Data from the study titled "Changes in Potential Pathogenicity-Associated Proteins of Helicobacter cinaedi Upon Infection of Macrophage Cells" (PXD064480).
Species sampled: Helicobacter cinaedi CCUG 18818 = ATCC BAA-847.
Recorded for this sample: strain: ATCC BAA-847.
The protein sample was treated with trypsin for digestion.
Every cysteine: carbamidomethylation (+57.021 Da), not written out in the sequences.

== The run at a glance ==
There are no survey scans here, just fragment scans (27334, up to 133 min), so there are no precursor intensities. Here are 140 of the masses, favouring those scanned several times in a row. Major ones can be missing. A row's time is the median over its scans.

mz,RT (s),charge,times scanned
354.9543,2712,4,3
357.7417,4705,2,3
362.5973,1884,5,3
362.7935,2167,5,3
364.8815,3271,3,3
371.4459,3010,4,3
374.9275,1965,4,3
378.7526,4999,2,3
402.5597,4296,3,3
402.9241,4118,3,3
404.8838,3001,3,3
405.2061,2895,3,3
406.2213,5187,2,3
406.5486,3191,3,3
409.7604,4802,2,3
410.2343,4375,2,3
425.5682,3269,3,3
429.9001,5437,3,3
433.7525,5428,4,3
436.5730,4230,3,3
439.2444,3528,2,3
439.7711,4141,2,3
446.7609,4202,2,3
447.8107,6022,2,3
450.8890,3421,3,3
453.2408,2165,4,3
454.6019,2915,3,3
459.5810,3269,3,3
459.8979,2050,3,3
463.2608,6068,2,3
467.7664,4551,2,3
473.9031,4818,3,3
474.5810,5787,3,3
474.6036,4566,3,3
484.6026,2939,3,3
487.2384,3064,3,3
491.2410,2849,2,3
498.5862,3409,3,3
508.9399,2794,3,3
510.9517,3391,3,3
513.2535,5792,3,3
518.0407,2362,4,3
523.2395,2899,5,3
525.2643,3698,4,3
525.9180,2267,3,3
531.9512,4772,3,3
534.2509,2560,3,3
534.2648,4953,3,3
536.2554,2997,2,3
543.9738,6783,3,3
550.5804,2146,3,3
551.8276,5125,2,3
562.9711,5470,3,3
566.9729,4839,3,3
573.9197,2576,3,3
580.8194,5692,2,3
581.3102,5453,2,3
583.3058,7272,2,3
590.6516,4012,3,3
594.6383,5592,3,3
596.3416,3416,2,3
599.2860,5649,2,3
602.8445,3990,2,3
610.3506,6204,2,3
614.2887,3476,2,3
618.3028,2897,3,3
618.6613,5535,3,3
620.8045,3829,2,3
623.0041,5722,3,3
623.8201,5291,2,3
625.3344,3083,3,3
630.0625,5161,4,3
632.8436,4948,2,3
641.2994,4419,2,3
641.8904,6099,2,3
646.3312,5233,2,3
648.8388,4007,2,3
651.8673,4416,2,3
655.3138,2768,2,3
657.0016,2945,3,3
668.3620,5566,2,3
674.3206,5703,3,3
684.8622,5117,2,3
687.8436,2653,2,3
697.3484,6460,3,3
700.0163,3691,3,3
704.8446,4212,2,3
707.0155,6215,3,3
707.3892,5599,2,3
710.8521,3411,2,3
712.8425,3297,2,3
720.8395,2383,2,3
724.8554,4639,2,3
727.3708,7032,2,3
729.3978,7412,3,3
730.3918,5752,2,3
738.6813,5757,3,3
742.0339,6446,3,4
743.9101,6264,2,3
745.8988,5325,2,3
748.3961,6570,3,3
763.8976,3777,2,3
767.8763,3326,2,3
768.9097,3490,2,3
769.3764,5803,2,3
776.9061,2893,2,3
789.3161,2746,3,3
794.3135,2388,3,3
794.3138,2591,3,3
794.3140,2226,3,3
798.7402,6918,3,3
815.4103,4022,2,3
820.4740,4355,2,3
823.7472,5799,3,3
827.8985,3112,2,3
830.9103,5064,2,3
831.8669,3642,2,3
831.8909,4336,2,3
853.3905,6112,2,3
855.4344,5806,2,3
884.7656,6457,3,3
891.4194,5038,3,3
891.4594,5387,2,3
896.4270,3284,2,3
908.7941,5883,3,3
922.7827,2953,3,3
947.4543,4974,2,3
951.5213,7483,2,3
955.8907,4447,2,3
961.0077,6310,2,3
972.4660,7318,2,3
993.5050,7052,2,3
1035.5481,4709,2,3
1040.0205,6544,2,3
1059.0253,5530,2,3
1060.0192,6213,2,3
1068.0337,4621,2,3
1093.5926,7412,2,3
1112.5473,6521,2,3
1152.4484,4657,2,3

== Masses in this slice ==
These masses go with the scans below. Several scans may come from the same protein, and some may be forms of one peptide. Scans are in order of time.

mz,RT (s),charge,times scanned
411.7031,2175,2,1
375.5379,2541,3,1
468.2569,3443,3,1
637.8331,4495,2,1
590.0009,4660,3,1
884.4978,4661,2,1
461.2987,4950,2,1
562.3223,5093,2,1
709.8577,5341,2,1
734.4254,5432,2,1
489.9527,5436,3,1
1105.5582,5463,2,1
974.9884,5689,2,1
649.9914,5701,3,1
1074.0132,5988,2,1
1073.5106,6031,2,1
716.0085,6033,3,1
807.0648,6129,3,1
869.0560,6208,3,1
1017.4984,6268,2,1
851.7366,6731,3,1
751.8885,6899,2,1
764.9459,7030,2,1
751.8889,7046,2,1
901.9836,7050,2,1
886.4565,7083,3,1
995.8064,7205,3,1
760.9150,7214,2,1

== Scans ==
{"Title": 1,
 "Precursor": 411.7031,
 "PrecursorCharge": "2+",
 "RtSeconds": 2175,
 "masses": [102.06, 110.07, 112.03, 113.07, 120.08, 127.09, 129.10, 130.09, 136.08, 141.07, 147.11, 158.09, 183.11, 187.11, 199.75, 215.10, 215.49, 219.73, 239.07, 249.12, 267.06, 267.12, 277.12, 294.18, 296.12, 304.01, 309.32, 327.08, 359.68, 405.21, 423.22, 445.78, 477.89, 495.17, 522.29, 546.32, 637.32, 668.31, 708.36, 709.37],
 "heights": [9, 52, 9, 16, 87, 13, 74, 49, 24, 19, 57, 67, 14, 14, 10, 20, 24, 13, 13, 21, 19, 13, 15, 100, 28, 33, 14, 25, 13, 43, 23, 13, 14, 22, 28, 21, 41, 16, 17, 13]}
Top hit: NADVEFK - almost certain, 99%
Source protein: Cytochrome C-type haem-binding periplasmic protein (HCBAA847_2133, A0AAI8MQ14)
What each peak is: 102.06 E immonium, 120.08 F immonium, 129.10 y1-H2O, 130.09 y1-NH3, 147.11 y1, 158.09 a2, 187.11 internal DV-CO, 215.10 internal DV, 249.12 internal EF-CO, 277.12 internal EF, 294.18 y2, 405.21 y3-H2O, 423.22 y3, 522.29 y4, 637.32 y5, 708.36 y6

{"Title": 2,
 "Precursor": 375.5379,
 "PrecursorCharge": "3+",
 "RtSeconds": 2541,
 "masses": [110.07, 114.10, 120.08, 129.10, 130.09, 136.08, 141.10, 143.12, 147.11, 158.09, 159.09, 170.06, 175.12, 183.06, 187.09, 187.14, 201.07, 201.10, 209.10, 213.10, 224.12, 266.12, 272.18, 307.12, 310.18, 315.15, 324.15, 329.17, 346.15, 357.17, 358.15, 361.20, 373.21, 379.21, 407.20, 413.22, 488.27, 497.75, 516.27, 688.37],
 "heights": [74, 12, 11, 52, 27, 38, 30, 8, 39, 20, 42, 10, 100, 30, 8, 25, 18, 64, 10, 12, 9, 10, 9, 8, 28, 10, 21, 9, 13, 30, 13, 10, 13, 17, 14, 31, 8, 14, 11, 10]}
Top hit: LWHQLHYK - almost certain, 99%
Source protein: MORN repeat protein (HCBAA847_0423, A0AAI8ML28)
What each peak is: 110.07 H immonium, 129.10 y1-H2O, 130.09 y1-NH3, 136.08 Y immonium, 147.11 y1, 159.09 W immonium, 224.12 y3++, 272.18 a2, 310.18 y2, 379.21 internal HQL, 413.22 y6++, 497.75 y7-NH3++, 516.27 internal HQLH, 688.37 y5

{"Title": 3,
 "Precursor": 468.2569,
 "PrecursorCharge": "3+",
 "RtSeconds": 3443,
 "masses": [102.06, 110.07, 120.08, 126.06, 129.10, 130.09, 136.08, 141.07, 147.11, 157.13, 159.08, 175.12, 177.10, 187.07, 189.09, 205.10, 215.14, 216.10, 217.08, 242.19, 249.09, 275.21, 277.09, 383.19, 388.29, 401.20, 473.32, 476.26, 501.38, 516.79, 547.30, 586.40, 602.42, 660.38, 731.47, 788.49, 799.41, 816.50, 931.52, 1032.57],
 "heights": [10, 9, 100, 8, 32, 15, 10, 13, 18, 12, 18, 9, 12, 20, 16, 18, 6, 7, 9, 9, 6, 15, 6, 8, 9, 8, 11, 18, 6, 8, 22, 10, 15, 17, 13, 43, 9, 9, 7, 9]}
Top hit: GEALTDTEIGLRK - almost certain, 99%
Source protein: Periplasmic nitrate reductase, electron transfer subunit (napB, A0ABN0BBW3)
What each peak is: 102.06 E immonium, 129.10 y1-H2O, 130.09 y1-NH3, 147.11 y1, 159.08 a2, 187.07 b2, 401.20 internal ALTD, 473.32 y4, 516.79 y9++, 586.40 y5, 816.50 y7, 931.52 y8, 1032.57 y9

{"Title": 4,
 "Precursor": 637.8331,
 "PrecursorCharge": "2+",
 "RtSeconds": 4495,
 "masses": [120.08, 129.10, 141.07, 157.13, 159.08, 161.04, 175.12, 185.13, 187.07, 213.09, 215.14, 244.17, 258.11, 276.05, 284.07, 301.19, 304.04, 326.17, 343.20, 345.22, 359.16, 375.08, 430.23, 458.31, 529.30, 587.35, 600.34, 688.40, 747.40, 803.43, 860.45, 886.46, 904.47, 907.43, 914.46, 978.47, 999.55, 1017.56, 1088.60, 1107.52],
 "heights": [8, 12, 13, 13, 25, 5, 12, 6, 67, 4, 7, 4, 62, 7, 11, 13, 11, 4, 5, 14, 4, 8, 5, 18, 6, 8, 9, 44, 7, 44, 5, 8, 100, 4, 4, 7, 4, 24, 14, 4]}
Against scan 3, the neutral mass is about 128.10 Da lighter. The peaks in common include scan 3's b2. Shifted by that mass: that scan's y4 to 345.22 (y3 here), y5 to 458.31 (y4 here), y7 to 688.40 (y6 here), y8 to 803.43 (y7 here), y9 to 904.47 (y8 here).
Top hit: GEALTDTEIGLR - almost certain, 99%
Source protein: Periplasmic nitrate reductase, electron transfer subunit (napB, A0ABN0BBW3)
What each peak is: 157.13 internal AL-CO, 159.08 a2, 175.12 y1, 185.13 internal AL, 187.07 b2, 215.14 internal LT, 258.11 b3, 345.22 y3, 458.31 y4, 587.35 y5, 688.40 y6, 803.43 y7, 886.46 y8-H2O, 904.47 y8, 999.55 y9-H2O, 1017.56 y9, 1088.60 y10

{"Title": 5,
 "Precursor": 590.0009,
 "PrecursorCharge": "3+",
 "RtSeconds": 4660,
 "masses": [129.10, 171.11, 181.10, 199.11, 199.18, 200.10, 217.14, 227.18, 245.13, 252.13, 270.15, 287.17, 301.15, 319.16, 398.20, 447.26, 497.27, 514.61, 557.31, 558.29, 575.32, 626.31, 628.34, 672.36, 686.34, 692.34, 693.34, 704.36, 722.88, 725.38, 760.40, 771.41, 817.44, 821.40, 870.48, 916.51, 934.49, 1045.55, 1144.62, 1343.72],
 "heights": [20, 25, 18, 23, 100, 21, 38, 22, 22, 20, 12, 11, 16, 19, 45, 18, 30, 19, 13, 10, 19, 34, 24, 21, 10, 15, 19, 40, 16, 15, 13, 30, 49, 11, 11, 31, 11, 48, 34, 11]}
Top hit: LLPTAQVEVLEQKGDK - almost certain, 99%
Source protein: Cytochrome C-type haem-binding periplasmic protein (HCBAA847_2133, A0AAI8MQ14)
What each peak is: 129.10 y1-H2O, 171.11 internal PT-CO, 181.10 internal PT-H2O, 199.11 internal PT, 199.18 a2, 200.10 internal AQ, 227.18 b2, 252.13 internal PTA-H2O, 270.15 internal PTA, 301.15 y3-H2O, 319.16 y3, 398.20 internal PTAQ, 447.26 y4, 497.27 internal PTAQV, 514.61 y14+++, 557.31 y5-H2O, 558.29 y5-NH3, 575.32 y5, 626.31 internal PTAQVE, 628.34 y11-NH3++, 672.36 y12++, 686.34 y6-H2O, 704.36 y6, 722.88 y13++, 771.41 y14++, 817.44 y7, 916.51 y8, 1045.55 y9, 1144.62 y10, 1343.72 y12

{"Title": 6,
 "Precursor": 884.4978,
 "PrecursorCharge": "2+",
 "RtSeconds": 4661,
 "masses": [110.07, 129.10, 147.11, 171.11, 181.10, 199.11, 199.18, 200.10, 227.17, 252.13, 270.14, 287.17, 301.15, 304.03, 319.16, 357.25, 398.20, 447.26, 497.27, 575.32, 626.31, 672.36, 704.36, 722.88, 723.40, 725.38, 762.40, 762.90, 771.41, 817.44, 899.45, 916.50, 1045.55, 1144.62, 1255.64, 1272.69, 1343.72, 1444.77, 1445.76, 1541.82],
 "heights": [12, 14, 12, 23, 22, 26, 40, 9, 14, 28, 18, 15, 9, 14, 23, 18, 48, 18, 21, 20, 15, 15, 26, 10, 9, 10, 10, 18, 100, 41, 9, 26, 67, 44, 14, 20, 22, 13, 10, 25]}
The same neutral mass as scan 5, at another charge and at about the same time. Shared peaks include scan 5's y7, y8, y9, y10, y12, y12++, y13++ and y14++.
Top hit: LLPTAQVEVLEQKGDK - almost certain, 99%
Source protein: Cytochrome C-type haem-binding periplasmic protein (HCBAA847_2133, A0AAI8MQ14)
What each peak is: 129.10 y1-H2O, 147.11 y1, 171.11 internal PT-CO, 181.10 internal PT-H2O, 199.11 internal PT, 199.18 a2, 200.10 internal AQ, 227.17 b2, 252.13 internal PTA-H2O, 270.14 internal PTA, 301.15 y3-H2O, 319.16 y3, 398.20 internal PTAQ, 447.26 y4, 497.27 internal PTAQV, 575.32 y5, 626.31 internal PTAQVE, 672.36 y12++, 704.36 y6, 722.88 y13++, 762.40 y14-H2O++, 762.90 y14-NH3++, 771.41 y14++, 817.44 y7, 916.50 y8, 1045.55 y9, 1144.62 y10, 1255.64 y11-NH3, 1272.69 y11, 1343.72 y12, 1444.77 y13, 1541.82 y14

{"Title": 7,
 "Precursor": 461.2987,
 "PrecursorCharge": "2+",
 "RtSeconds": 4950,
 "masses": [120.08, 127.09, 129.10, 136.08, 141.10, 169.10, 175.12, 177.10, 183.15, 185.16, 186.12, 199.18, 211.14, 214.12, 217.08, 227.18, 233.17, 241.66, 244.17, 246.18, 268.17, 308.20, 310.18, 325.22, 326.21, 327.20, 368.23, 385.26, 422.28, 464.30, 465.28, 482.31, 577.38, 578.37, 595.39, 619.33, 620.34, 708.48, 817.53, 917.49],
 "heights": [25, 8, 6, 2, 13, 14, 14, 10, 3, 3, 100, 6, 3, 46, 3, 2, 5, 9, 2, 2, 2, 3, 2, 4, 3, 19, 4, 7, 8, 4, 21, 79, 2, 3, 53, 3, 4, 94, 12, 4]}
Top hit: NVILPPLR - almost certain, 99%
Source protein: Periplasmic protein (HCBAA847_1243, A0AAI8MNH4)
What each peak is: 175.12 y1, 183.15 internal LP-CO, 186.12 a2, 199.18 internal IL-CO, 211.14 internal LP, 214.12 b2, 227.18 internal IL, 241.66 y4++, 308.20 internal LPP, 310.18 b3-NH3, 327.20 b3, 368.23 y3-NH3, 385.26 y3, 422.28 b4-H2O, 464.30 y4-H2O, 465.28 y4-NH3, 482.31 y4, 578.37 y5-NH3, 595.39 y5, 708.48 y6

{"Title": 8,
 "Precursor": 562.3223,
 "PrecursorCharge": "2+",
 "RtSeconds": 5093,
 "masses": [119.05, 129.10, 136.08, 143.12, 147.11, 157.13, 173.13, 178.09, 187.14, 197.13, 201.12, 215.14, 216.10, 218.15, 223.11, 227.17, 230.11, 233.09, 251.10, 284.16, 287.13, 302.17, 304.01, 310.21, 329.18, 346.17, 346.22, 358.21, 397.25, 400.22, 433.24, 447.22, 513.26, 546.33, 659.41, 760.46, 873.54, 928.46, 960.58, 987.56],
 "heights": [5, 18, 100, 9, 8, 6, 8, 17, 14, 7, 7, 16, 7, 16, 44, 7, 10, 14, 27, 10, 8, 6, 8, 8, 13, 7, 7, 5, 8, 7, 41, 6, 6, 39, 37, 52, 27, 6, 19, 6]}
Top hit: YSLTLLSQAK - almost certain, 99%
Source protein: Periplasmic protein (HCBAA847_1243, A0AAI8MNH4)
What each peak is: 129.10 y1-H2O, 136.08 Y immonium, 147.11 y1, 187.14 internal LT-CO, 197.13 internal LT-H2O, 201.12 y2-NH3, 215.14 internal LT, 216.10 internal SQ, 218.15 y2, 223.11 a2, 227.17 internal LL, 233.09 b2-H2O, 251.10 b2, 284.16 internal SLT-H2O, 287.13 internal SQA, 302.17 internal SLT, 329.18 y3-NH3, 400.22 internal LSQA, 433.24 y4, 447.22 b4-H2O, 546.33 y5, 659.41 y6, 760.46 y7, 873.54 y8, 960.58 y9

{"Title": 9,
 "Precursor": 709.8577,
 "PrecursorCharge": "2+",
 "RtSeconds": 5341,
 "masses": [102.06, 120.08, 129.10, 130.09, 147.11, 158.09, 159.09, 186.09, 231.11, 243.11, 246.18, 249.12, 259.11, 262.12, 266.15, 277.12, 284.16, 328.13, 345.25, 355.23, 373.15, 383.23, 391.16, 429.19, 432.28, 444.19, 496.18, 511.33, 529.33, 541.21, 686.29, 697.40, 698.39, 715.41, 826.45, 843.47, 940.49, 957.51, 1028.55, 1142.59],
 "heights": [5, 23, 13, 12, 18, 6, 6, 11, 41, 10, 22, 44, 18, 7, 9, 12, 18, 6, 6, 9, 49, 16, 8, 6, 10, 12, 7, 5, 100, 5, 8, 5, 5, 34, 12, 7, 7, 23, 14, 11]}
Top hit: EFNANQWPSVVK - almost certain, 99%
Source protein: Cytochrome C-type haem-binding periplasmic protein (HCBAA847_2133, A0AAI8MQ14)
What each peak is: 102.06 a1, 120.08 F immonium, 129.10 y1-H2O, 130.09 y1-NH3, 147.11 y1, 158.09 internal NA-CO, 159.09 W immonium, 186.09 internal NA, 243.11 internal NQ, 246.18 y2, 249.12 a2, 259.11 b2-H2O, 262.12 internal FN, 266.15 internal PSV-H2O, 277.12 b2, 284.16 internal PSV, 345.25 y3, 373.15 b3-H2O, 383.23 internal PSVV, 391.16 b3, 429.19 internal NQW, 432.28 y4, 444.19 b4-H2O, 511.33 y5-H2O, 529.33 y5, 686.29 b6-H2O, 697.40 y6-H2O, 715.41 y6, 826.45 y7-NH3, 843.47 y7, 940.49 y8-NH3, 957.51 y8, 1028.55 y9, 1142.59 y10

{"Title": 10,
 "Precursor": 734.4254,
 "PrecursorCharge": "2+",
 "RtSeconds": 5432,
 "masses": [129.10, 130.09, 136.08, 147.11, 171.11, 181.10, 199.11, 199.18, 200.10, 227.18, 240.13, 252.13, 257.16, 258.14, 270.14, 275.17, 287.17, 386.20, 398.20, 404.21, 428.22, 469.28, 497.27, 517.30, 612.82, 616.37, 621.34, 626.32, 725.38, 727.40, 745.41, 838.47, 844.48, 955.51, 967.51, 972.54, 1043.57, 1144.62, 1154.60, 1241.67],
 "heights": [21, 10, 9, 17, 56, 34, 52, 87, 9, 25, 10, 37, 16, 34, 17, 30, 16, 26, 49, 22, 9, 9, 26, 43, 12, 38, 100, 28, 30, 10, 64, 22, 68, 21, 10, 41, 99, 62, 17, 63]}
Against scan 5, the neutral mass is about 300.14 Da lighter. Recurring here: scan 5's b2. Shifted by that mass: scan 5's y4 to 147.11 (y1 here), y5 to 275.17 (y2 here), y6 to 404.21 (y3 here), y7 to 517.30 (y4 here), y8 to 616.37 (y5 here).
Top hit: LLPTAQVEVLEQK - almost certain, 99%
Source protein: Cytochrome C-type haem-binding periplasmic protein (HCBAA847_2133, A0AAI8MQ14)
What each peak is: 129.10 y1-H2O, 130.09 y1-NH3, 147.11 y1, 171.11 internal PT-CO, 181.10 internal PT-H2O, 199.11 internal PT, 199.18 a2, 200.10 internal AQ, 227.18 b2, 252.13 internal PTA-H2O, 257.16 y2-H2O, 258.14 y2-NH3, 270.14 internal PTA, 275.17 y2, 386.20 y3-H2O, 398.20 internal PTAQ, 404.21 y3, 428.22 internal AQVE, 497.27 internal PTAQV, 517.30 y4, 612.82 y11-NH3++, 616.37 y5, 621.34 y11++, 626.32 internal PTAQVE, 727.40 y6-H2O, 745.41 y6, 844.48 y7, 955.51 y8-NH3, 972.54 y8, 1043.57 y9, 1144.62 y10, 1241.67 y11

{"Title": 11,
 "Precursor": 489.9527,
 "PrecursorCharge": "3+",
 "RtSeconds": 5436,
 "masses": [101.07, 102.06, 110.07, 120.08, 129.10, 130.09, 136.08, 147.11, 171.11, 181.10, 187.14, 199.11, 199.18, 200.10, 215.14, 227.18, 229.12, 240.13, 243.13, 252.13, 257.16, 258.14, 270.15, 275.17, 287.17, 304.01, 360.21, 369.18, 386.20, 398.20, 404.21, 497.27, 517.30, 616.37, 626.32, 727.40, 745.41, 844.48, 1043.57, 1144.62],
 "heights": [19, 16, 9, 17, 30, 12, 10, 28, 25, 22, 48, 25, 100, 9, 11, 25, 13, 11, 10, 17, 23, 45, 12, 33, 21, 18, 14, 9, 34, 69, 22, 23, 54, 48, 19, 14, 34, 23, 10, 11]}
The same neutral mass as scan 10, at another charge and at about the same time. The peaks in common include that scan's y2, y3, y4, y5, y6, y7, y9 and y10.
Top hit: LLPTAQVEVLEQK - almost certain, 99%
Source protein: Cytochrome C-type haem-binding periplasmic protein (HCBAA847_2133, A0AAI8MQ14)
What each peak is: 101.07 Q immonium, 102.06 E immonium, 129.10 y1-H2O, 130.09 y1-NH3, 147.11 y1, 171.11 internal PT-CO, 181.10 internal PT-H2O, 199.11 internal PT, 199.18 a2, 200.10 internal AQ, 215.14 internal LE-CO, 227.18 b2, 229.12 internal VE, 243.13 internal LE, 252.13 internal PTA-H2O, 257.16 y2-H2O, 258.14 y2-NH3, 270.15 internal PTA, 275.17 y2, 386.20 y3-H2O, 398.20 internal PTAQ, 404.21 y3, 497.27 internal PTAQV, 517.30 y4, 616.37 y5, 626.32 internal PTAQVE, 727.40 y6-H2O, 745.41 y6, 844.48 y7, 1043.57 y9, 1144.62 y10

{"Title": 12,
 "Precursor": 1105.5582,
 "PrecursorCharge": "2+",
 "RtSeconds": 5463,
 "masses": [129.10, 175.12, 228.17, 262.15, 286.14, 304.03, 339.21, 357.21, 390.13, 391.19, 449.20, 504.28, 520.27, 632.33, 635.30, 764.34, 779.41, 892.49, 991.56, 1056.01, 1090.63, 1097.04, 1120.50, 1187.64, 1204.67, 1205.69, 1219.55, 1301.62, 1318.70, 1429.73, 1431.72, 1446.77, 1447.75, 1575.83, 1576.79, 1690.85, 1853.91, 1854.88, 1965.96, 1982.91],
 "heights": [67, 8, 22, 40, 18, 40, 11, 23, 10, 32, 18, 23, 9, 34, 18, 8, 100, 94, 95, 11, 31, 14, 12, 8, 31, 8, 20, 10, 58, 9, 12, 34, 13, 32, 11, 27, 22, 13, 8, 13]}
Top hit: VKEYDEQNNVVIFQIESR - almost certain, 99%
Source protein: Periplasmic protein (HCBAA847_1243, A0AAI8MNH4)
What each peak is: 175.12 y1, 228.17 b2, 262.15 y2, 339.21 b3-H2O, 357.21 b3, 391.19 y3, 504.28 y4, 520.27 b4, 632.33 y5, 635.30 b5, 764.34 b6, 779.41 y6, 892.49 y7, 991.56 y8, 1056.01 y17++, 1090.63 y9, 1097.04 parent-NH3++, 1120.50 b9, 1187.64 y10-NH3, 1204.67 y10, 1219.55 b10, 1301.62 b11-NH3, 1318.70 y11, 1429.73 y12-NH3, 1431.72 b12, 1446.77 y12, 1575.83 y13, 1690.85 y14, 1853.91 y15, 1982.91 y16

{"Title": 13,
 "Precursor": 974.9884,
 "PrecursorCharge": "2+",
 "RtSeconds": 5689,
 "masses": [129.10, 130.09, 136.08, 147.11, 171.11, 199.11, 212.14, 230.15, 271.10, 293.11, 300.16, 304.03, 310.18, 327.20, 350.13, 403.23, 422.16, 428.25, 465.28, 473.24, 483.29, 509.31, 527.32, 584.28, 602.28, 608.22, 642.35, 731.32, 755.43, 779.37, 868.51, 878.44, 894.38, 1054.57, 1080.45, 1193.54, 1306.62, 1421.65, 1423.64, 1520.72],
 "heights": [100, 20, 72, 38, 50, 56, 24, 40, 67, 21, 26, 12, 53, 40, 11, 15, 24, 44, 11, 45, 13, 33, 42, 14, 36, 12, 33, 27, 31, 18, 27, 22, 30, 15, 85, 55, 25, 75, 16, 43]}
Top hit: TPTKVDIIGEYEEYYK with an M+1 precursor - almost certain, 99%
Source protein: Periplasmic protein (HCBAA847_1243, A0AAI8MNH4)
What each peak is: 129.10 y1-H2O, 130.09 y1-NH3, 136.08 Y immonium, 147.11 y1, 171.11 a2, 199.11 b2, 212.14 internal TK-H2O, 230.15 internal TK, 293.11 internal EY, 300.16 b3, 310.18 y2, 327.20 internal PTK, 350.13 internal GEY, 422.16 internal EYE, 428.25 b4, 473.24 y3, 509.31 b5-H2O, 527.32 b5, 584.28 y4-H2O, 602.28 y4, 642.35 b6, 731.32 y5, 755.43 b7, 868.51 b8, 894.38 y6, 1054.57 b10, 1080.45 y8, 1193.54 y9, 1306.62 y10, 1421.65 y11, 1520.72 y12

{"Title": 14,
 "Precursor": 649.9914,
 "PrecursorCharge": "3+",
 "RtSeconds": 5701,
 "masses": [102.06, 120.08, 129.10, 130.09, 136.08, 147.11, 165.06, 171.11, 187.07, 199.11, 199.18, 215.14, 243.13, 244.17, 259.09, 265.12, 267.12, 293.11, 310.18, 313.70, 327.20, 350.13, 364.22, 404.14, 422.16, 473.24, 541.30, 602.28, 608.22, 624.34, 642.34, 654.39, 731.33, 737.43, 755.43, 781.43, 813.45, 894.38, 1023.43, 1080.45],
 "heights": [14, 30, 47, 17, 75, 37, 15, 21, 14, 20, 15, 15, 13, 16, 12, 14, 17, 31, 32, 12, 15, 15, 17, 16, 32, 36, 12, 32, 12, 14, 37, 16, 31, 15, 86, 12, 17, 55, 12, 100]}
Top hit: TPTKVDIIGEYEEYYK - almost certain, 99%
Source protein: Periplasmic protein (HCBAA847_1243, A0AAI8MNH4)
What each peak is: 102.06 E immonium, 129.10 y1-H2O, 130.09 y1-NH3, 136.08 Y immonium, 147.11 y1, 171.11 a2, 187.07 internal GE, 199.11 b2, 259.09 internal EE, 265.12 internal EY-CO, 293.11 internal EY, 310.18 y2, 327.20 internal PTK, 350.13 internal GEY, 404.14 internal EYE-H2O, 422.16 internal EYE, 473.24 y3, 541.30 internal PTKVD, 602.28 y4, 624.34 b6-H2O, 642.34 b6, 654.39 internal PTKVDI, 731.33 y5, 737.43 b7-H2O, 755.43 b7, 894.38 y6, 1023.43 y7, 1080.45 y8

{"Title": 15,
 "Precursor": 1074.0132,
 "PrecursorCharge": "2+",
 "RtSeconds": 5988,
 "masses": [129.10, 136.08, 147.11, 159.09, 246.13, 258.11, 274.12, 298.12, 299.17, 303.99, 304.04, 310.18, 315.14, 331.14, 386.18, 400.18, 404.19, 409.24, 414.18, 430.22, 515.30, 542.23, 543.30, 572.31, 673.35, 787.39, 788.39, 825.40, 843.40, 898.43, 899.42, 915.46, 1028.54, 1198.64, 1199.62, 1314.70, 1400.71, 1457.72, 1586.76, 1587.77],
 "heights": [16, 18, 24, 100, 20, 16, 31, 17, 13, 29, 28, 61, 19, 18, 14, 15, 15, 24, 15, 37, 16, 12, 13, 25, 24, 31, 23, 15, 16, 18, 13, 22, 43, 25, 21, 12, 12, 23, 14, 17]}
Top hit: SASWQEGSN(+0.98)GILQNTYVYK with an M+1 precursor - highly likely, 90%
Source protein: Periplasmic protein (HCBAA847_1243, A0AAI8MNH4)
What each peak is: 129.10 y1-H2O, 136.08 Y immonium, 147.11 y1, 159.09 W immonium, 246.13 internal SW-CO, 258.11 internal QE, 274.12 internal SW, 310.18 y2, 315.14 internal WQ, 409.24 y3, 414.18 b4-H2O, 542.23 b5-H2O, 572.31 y4, 673.35 y5, 787.39 y6, 898.43 y7-NH3, 915.46 y7, 1028.54 y8, 1198.64 y10, 1400.71 y12, 1457.72 y13, 1586.76 y14, 1587.77 y14 isotope

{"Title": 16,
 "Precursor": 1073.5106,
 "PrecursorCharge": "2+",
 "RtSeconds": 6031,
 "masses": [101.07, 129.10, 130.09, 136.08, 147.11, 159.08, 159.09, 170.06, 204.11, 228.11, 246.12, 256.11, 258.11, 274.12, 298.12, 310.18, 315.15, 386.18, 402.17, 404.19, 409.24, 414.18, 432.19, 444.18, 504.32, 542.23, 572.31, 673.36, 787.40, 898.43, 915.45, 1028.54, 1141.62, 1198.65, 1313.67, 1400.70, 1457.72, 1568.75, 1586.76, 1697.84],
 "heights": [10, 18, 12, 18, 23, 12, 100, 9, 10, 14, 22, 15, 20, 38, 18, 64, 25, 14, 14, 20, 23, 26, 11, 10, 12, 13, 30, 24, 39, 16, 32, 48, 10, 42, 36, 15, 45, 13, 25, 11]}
Top hit: SASWQEGSN(+0.98)GILQNTYVYK - almost certain, 99%
Source protein: Periplasmic protein (HCBAA847_1243, A0AAI8MNH4)
What each peak is: 101.07 Q immonium, 129.10 y1-H2O, 130.09 y1-NH3, 136.08 Y immonium, 147.11 y1, 159.08 b2, 159.09 W immonium, 246.12 internal SW-CO, 256.11 internal SW-H2O, 258.11 internal QE, 274.12 internal SW, 310.18 y2, 315.15 internal WQ, 404.19 a4, 409.24 y3, 414.18 b4-H2O, 432.19 b4, 542.23 b5-H2O, 572.31 y4, 673.36 y5, 787.40 y6, 898.43 y7-NH3, 915.45 y7, 1028.54 y8, 1141.62 y9, 1198.65 y10, 1313.67 y11, 1400.70 y12, 1457.72 y13, 1568.75 y14-H2O, 1586.76 y14

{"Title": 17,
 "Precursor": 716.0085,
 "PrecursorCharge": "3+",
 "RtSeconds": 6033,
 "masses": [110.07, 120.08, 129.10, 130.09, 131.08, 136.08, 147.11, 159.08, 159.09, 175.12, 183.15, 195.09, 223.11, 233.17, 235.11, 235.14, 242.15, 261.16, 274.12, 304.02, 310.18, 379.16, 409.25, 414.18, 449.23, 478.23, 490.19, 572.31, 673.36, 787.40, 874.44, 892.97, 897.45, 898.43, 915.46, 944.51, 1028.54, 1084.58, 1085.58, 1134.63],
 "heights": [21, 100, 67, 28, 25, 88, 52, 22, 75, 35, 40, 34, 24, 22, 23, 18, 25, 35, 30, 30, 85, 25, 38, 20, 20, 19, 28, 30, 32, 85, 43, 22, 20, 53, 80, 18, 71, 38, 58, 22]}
The same neutral mass as scan 16, at another charge and at about the same time. Recurring here: that scan's y1, y2, y3, y4, y5, y6, y7 and y8.
Top hit: SASWQEGSN(+0.98)GILQNTYVYK - highly likely, 85%
Source protein: Periplasmic protein (HCBAA847_1243, A0AAI8MNH4)
What each peak is: 129.10 y1-H2O, 130.09 y1-NH3, 131.08 a2, 136.08 Y immonium, 147.11 y1, 159.08 b2, 159.09 W immonium, 242.15 internal LQ, 274.12 internal SW, 310.18 y2, 379.16 internal NTY, 409.25 y3, 414.18 b4-H2O, 449.23 y7-H2O++, 478.23 internal NTYV, 572.31 y4, 673.36 y5, 787.40 y6, 897.45 y7-H2O, 898.43 y7-NH3, 915.46 y7, 1028.54 y8

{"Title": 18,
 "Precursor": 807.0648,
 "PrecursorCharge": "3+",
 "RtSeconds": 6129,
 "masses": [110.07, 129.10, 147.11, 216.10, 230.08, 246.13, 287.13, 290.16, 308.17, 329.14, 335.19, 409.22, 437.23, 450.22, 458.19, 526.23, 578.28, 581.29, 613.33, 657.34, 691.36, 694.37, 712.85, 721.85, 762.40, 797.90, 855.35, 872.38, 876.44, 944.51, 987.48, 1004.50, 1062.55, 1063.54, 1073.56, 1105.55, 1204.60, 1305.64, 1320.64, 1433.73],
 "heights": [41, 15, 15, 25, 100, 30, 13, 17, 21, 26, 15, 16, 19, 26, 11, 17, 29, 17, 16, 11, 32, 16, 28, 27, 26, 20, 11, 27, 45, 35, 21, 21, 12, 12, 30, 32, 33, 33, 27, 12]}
Top hit: not identified

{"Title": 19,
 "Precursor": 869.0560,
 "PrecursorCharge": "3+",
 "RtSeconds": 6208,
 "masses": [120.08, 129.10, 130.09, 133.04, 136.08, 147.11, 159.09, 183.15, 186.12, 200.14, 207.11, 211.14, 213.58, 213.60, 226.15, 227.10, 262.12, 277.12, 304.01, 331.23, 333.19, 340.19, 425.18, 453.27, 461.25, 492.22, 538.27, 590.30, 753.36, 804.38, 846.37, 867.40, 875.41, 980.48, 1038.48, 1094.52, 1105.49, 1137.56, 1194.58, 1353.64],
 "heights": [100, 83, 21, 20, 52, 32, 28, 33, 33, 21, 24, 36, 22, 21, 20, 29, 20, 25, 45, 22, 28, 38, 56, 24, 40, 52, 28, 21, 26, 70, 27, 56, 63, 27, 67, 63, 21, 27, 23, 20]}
Top hit: unassigned

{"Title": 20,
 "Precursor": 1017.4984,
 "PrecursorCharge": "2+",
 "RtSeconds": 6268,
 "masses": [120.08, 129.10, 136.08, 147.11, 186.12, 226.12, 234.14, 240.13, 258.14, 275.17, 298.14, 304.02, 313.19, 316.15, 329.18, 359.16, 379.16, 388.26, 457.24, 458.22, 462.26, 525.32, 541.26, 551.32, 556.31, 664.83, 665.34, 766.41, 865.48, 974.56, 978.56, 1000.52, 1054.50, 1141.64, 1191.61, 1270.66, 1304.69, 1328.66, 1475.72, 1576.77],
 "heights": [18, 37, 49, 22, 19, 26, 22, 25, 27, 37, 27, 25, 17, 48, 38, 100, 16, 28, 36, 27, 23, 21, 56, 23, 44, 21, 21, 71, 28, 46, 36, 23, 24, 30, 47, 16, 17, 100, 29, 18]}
Top hit: VGYDSNQEYLVSQYLQK - almost certain, 99%
Source protein: Cytochrome C-type haem-binding periplasmic protein (HCBAA847_2133, A0AAI8MQ14)
What each peak is: 129.10 a2, 136.08 Y immonium, 147.11 y1, 258.14 y2-NH3, 275.17 y2, 379.16 internal SQY, 388.26 y3, 551.32 y4, 766.41 y6, 865.48 y7, 978.56 y8, 1141.64 y9, 1270.66 y10

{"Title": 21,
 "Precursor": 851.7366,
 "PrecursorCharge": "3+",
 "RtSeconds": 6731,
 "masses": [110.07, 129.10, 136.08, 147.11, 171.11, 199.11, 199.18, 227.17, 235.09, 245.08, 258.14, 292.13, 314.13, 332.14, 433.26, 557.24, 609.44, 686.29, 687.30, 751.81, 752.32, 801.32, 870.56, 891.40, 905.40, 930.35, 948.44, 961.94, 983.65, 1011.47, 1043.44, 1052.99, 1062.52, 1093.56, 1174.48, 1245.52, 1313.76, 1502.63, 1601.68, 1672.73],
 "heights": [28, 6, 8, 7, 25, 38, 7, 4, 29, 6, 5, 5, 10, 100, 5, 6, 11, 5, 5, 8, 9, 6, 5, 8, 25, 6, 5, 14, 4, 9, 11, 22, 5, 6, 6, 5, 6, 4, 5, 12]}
Top hit: no peptide assigned

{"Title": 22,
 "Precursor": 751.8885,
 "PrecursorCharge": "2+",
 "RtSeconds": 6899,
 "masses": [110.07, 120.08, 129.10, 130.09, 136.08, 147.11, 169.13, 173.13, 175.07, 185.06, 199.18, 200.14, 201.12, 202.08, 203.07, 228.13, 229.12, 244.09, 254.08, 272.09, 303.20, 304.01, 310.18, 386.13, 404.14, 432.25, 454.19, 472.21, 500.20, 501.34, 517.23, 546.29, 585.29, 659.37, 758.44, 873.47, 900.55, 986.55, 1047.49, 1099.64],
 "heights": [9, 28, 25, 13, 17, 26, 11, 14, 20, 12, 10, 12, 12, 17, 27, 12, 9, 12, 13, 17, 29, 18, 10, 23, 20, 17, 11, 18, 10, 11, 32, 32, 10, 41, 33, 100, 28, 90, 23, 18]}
Top hit: N(+0.98)SSNLLDVLNEGVK - highly likely, 95%
Source protein: Periplasmic nitrate reductase, electron transfer subunit (napB, A0ABN0BBW3)
What each peak is: 129.10 y1-H2O, 130.09 y1-NH3, 147.11 y1, 175.07 a2, 185.06 b2-H2O, 200.14 internal NL-CO, 201.12 internal LD-CO, 202.08 internal SN, 203.07 b2, 228.13 internal NL, 229.12 internal LD, 244.09 internal NE, 272.09 b3-H2O, 303.20 y3, 386.13 b4-H2O, 404.14 b4, 432.25 y4, 500.20 b5-NH3, 517.23 b5, 546.29 y5, 659.37 y6, 758.44 y7, 873.47 y8, 986.55 y9, 1099.64 y10

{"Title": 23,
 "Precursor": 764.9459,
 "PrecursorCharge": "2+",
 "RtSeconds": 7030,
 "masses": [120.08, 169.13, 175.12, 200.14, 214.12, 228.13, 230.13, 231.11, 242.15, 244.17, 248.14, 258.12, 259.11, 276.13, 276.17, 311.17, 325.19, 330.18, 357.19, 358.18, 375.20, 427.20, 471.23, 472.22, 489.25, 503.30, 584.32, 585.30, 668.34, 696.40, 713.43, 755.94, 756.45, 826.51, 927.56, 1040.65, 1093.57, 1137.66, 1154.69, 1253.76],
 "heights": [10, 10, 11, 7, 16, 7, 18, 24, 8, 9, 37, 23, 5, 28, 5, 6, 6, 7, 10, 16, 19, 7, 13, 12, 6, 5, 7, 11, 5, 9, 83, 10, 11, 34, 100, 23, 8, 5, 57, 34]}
Top hit: QFVNITLPINLTR - almost certain, 99%
Source protein: Periplasmic protein (HCBAA847_1243, A0AAI8MNH4)
What each peak is: 120.08 F immonium, 175.12 y1, 200.14 internal NI-CO, 214.12 internal VN, 228.13 internal NI, 248.14 a2, 258.12 b2-H2O, 259.11 b2-NH3, 276.13 b2, 276.17 y2, 325.19 internal PIN, 357.19 b3-H2O, 358.18 b3-NH3, 375.20 b3, 471.23 b4-H2O, 472.22 b4-NH3, 489.25 b4, 503.30 y4, 584.32 b5-H2O, 585.30 b5-NH3, 696.40 y6-NH3, 713.43 y6, 755.94 parent-H2O++, 756.45 parent-H2O++ isotope, 826.51 y7, 927.56 y8, 1040.65 y9, 1137.66 y10-NH3, 1154.69 y10, 1253.76 y11

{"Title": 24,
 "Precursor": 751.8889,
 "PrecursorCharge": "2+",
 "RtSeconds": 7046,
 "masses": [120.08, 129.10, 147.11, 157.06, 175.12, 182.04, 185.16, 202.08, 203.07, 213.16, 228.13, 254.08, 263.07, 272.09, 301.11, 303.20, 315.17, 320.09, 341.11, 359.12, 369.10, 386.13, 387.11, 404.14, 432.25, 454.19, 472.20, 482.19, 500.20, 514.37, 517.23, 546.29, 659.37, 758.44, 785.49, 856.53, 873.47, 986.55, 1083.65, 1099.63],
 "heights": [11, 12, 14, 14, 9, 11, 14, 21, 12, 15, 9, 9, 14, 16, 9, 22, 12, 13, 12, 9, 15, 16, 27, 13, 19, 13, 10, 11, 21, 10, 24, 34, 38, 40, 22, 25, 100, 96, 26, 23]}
Same precursor as scan 22, but 2 min later. Shared peaks include that scan's y3, y4, y5, y6, y7, y8, y9 and y10.
Top hit: N(+0.98)SSNLLDVLNEGVK - highly likely, 95%
Source protein: Periplasmic nitrate reductase, electron transfer subunit (napB, A0ABN0BBW3)
What each peak is: 129.10 y1-H2O, 147.11 y1, 185.16 internal VL-CO, 202.08 internal SN, 203.07 b2, 213.16 internal VL, 228.13 internal NL, 272.09 b3-H2O, 301.11 internal NEG, 303.20 y3, 315.17 internal SNL, 386.13 b4-H2O, 387.11 b4-NH3, 404.14 b4, 432.25 y4, 500.20 b5-NH3, 517.23 b5, 546.29 y5, 659.37 y6, 758.44 y7, 873.47 y8, 986.55 y9, 1099.63 y10

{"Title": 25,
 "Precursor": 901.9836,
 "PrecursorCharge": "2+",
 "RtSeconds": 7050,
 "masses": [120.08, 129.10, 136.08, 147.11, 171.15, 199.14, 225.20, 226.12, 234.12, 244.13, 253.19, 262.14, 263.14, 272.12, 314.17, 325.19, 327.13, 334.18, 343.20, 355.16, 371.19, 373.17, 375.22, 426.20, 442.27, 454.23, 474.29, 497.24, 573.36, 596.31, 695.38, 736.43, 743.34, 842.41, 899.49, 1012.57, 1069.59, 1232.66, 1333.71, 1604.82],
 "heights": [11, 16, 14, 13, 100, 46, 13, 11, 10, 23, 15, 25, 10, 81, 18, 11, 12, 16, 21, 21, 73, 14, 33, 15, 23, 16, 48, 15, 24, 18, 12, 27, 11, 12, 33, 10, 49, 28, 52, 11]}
Top hit: VVDGVTYGIYYVVLDK - almost certain, 99%
Source protein: Periplasmic protein (HCBAA847_1243, A0AAI8MNH4)
What each peak is: 129.10 y1-H2O, 136.08 Y immonium, 147.11 y1, 171.15 a2, 199.14 b2, 244.13 y2-H2O, 262.14 y2, 263.14 internal YV, 272.12 internal VDG, 314.17 b3, 327.13 internal YY, 334.18 internal YGI, 343.20 a4, 371.19 b4, 373.17 internal DGVT, 375.22 y3, 474.29 y4, 497.24 internal YGIY, 573.36 y5, 736.43 y6, 899.49 y7, 1012.57 y8, 1069.59 y9, 1232.66 y10, 1333.71 y11, 1604.82 y14

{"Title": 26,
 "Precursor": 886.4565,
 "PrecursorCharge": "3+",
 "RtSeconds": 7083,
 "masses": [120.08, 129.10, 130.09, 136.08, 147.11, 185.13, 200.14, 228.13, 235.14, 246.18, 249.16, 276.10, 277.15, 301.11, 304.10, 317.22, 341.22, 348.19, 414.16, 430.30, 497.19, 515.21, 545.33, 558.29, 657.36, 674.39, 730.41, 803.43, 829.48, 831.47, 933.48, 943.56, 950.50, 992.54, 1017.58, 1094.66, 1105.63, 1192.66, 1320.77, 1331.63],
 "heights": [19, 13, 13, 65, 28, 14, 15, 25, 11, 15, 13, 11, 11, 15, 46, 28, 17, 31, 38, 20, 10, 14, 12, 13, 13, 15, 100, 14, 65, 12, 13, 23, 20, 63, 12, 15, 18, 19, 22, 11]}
Top hit: IAYLNVEFPSNDTSLYVGQDIAVK with an M+1 precursor - almost certain, 98%
Source protein: Periplasmic protein (HCBAA847_1243, A0AAI8MNH4)
What each peak is: 120.08 F immonium, 129.10 y1-H2O, 130.09 y1-NH3, 136.08 Y immonium, 147.11 y1, 185.13 b2, 200.14 internal LN-CO, 228.13 internal LN, 246.18 y2, 249.16 internal YL-CO, 277.15 internal YL, 301.11 internal GQD, 317.22 y3, 348.19 b3, 430.30 y4, 515.21 internal PSNDT, 545.33 y5, 558.29 b5-NH3, 657.36 b6-NH3, 674.39 b6, 730.41 y7, 803.43 b7, 829.48 y8, 950.50 b8, 992.54 y9, 1105.63 y10, 1192.66 y11

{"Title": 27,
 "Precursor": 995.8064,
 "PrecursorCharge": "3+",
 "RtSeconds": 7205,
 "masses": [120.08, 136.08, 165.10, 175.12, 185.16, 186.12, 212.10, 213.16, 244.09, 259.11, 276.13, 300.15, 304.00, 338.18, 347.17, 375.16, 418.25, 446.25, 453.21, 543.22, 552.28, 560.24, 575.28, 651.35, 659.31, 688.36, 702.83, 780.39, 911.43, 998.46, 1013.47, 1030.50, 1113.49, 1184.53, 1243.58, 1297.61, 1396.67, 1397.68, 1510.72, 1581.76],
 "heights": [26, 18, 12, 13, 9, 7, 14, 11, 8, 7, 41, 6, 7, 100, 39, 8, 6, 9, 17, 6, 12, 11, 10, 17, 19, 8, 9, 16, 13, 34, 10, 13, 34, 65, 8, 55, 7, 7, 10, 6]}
Top hit: FQAVELNNNPNYANVIADSMEVVDYR - almost certain, 99%
Source protein: Periplasmic protein (HCBAA847_1243, A0AAI8MNH4)
What each peak is: 120.08 F immonium, 136.08 Y immonium, 175.12 y1, 185.16 internal VI-CO, 212.10 internal NP, 213.16 internal VI, 259.11 b2-NH3, 276.13 b2, 300.15 internal AVE, 338.18 y2, 347.17 b3, 375.16 internal PNY, 453.21 y3, 552.28 y4, 575.28 b5, 651.35 y5, 659.31 internal PNYANV, 688.36 b6, 780.39 y6, 911.43 y7, 998.46 y8, 1013.47 b9-NH3, 1030.50 b9, 1113.49 y9, 1184.53 y10, 1297.61 y11, 1396.67 y12, 1397.68 y12 isotope, 1510.72 y13, 1581.76 y14

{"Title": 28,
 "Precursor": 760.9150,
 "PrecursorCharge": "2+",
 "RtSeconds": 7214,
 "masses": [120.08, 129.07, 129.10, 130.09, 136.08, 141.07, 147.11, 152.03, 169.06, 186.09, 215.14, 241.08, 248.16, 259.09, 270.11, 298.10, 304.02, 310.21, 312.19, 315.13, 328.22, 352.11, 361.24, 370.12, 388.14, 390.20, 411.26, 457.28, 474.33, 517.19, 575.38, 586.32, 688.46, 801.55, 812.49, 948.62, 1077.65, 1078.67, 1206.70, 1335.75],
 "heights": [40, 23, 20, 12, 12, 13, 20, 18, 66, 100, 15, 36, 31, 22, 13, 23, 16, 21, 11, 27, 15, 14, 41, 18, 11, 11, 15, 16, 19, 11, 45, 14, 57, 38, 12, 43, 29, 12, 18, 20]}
Top hit: GQEEEFIITILTK - almost certain, 99%
Source protein: Integral membrane protein (HCBAA847_0041, A0AAI8QF71)
What each peak is: 120.08 F immonium, 129.10 y1-H2O, 130.09 y1-NH3, 147.11 y1, 169.06 b2-NH3, 186.09 b2, 215.14 internal IT, 241.08 internal EE-H2O, 248.16 y2, 259.09 internal EE, 298.10 b3-NH3, 310.21 internal IIT-H2O, 315.13 b3, 328.22 internal IIT, 361.24 y3, 390.20 internal EFI, 474.33 y4, 575.38 y5, 688.46 y6, 801.55 y7, 948.62 y8, 1077.65 y9, 1206.70 y10, 1335.75 y11

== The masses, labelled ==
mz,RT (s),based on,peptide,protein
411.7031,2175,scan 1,NADVEFK,Cytochrome C-type haem-binding periplasmic protein (A0AAI8MQ14)
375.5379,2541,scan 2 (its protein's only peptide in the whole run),LWHQLHYK,MORN repeat protein (A0AAI8ML28) (rests on one peptide)
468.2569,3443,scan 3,GEALTDTEIGLRK,napB
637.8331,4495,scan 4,GEALTDTEIGLR,napB
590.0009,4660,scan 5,LLPTAQVEVLEQKGDK,Cytochrome C-type haem-binding periplasmic protein (A0AAI8MQ14)
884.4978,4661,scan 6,LLPTAQVEVLEQKGDK,Cytochrome C-type haem-binding periplasmic protein (A0AAI8MQ14)
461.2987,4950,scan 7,NVILPPLR,Periplasmic protein (A0AAI8MNH4)
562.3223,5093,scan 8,YSLTLLSQAK,Periplasmic protein (A0AAI8MNH4)
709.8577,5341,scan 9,EFNANQWPSVVK,Cytochrome C-type haem-binding periplasmic protein (A0AAI8MQ14)
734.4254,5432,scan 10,LLPTAQVEVLEQK,Cytochrome C-type haem-binding periplasmic protein (A0AAI8MQ14)
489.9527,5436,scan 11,LLPTAQVEVLEQK,Cytochrome C-type haem-binding periplasmic protein (A0AAI8MQ14)
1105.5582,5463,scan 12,VKEYDEQNNVVIFQIESR,Periplasmic protein (A0AAI8MNH4)
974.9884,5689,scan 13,TPTKVDIIGEYEEYYK with an M+1 precursor,Periplasmic protein (A0AAI8MNH4)
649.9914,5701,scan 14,TPTKVDIIGEYEEYYK,Periplasmic protein (A0AAI8MNH4)
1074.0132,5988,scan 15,SASWQEGSN(+0.98)GILQNTYVYK with an M+1 precursor,Periplasmic protein (A0AAI8MNH4)
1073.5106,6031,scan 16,SASWQEGSN(+0.98)GILQNTYVYK,Periplasmic protein (A0AAI8MNH4)
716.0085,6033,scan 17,SASWQEGSN(+0.98)GILQNTYVYK,Periplasmic protein (A0AAI8MNH4)
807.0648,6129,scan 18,unknown,-
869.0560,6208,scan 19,unknown,-
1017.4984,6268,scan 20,VGYDSNQEYLVSQYLQK,Cytochrome C-type haem-binding periplasmic protein (A0AAI8MQ14)
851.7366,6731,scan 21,unknown,-
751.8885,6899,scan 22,N(+0.98)SSNLLDVLNEGVK,napB
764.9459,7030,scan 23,QFVNITLPINLTR,Periplasmic protein (A0AAI8MNH4)
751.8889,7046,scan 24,N(+0.98)SSNLLDVLNEGVK,napB
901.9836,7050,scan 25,VVDGVTYGIYYVVLDK,Periplasmic protein (A0AAI8MNH4)
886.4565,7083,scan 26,IAYLNVEFPSNDTSLYVGQDIAVK with an M+1 precursor,Periplasmic protein (A0AAI8MNH4)
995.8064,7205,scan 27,FQAVELNNNPNYANVIADSMEVVDYR,Periplasmic protein (A0AAI8MNH4)
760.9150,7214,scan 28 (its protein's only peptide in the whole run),GQEEEFIITILTK,Integral membrane protein (A0AAI8QF71) (rests on one peptide)

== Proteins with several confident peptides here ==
- Scans 1, 5, 6, 9, 10, 11 and 20: 5 peptides of Cytochrome C-type haem-binding periplasmic protein (HCBAA847_2133, A0AAI8MQ14). These scans cover residues 44-59, 92-98, 155-166 and 172-188 of its 197 residues.
- Scans 3, 4, 22 and 24: 3 peptides of Periplasmic nitrate reductase, electron transfer subunit (napB, A0ABN0BBW3). These scans cover residues 29-41 and 166-179 of its 179 residues.
- Scans 7, 8, 12, 13, 14, 15, 16, 17, 23, 25, 26 and 27: 9 peptides of Periplasmic protein (HCBAA847_1243, A0AAI8MNH4). These scans cover residues 28-61, 82-100, 105-112, 133-176, 198-213, 229-241 and 331-346 of its 364 residues.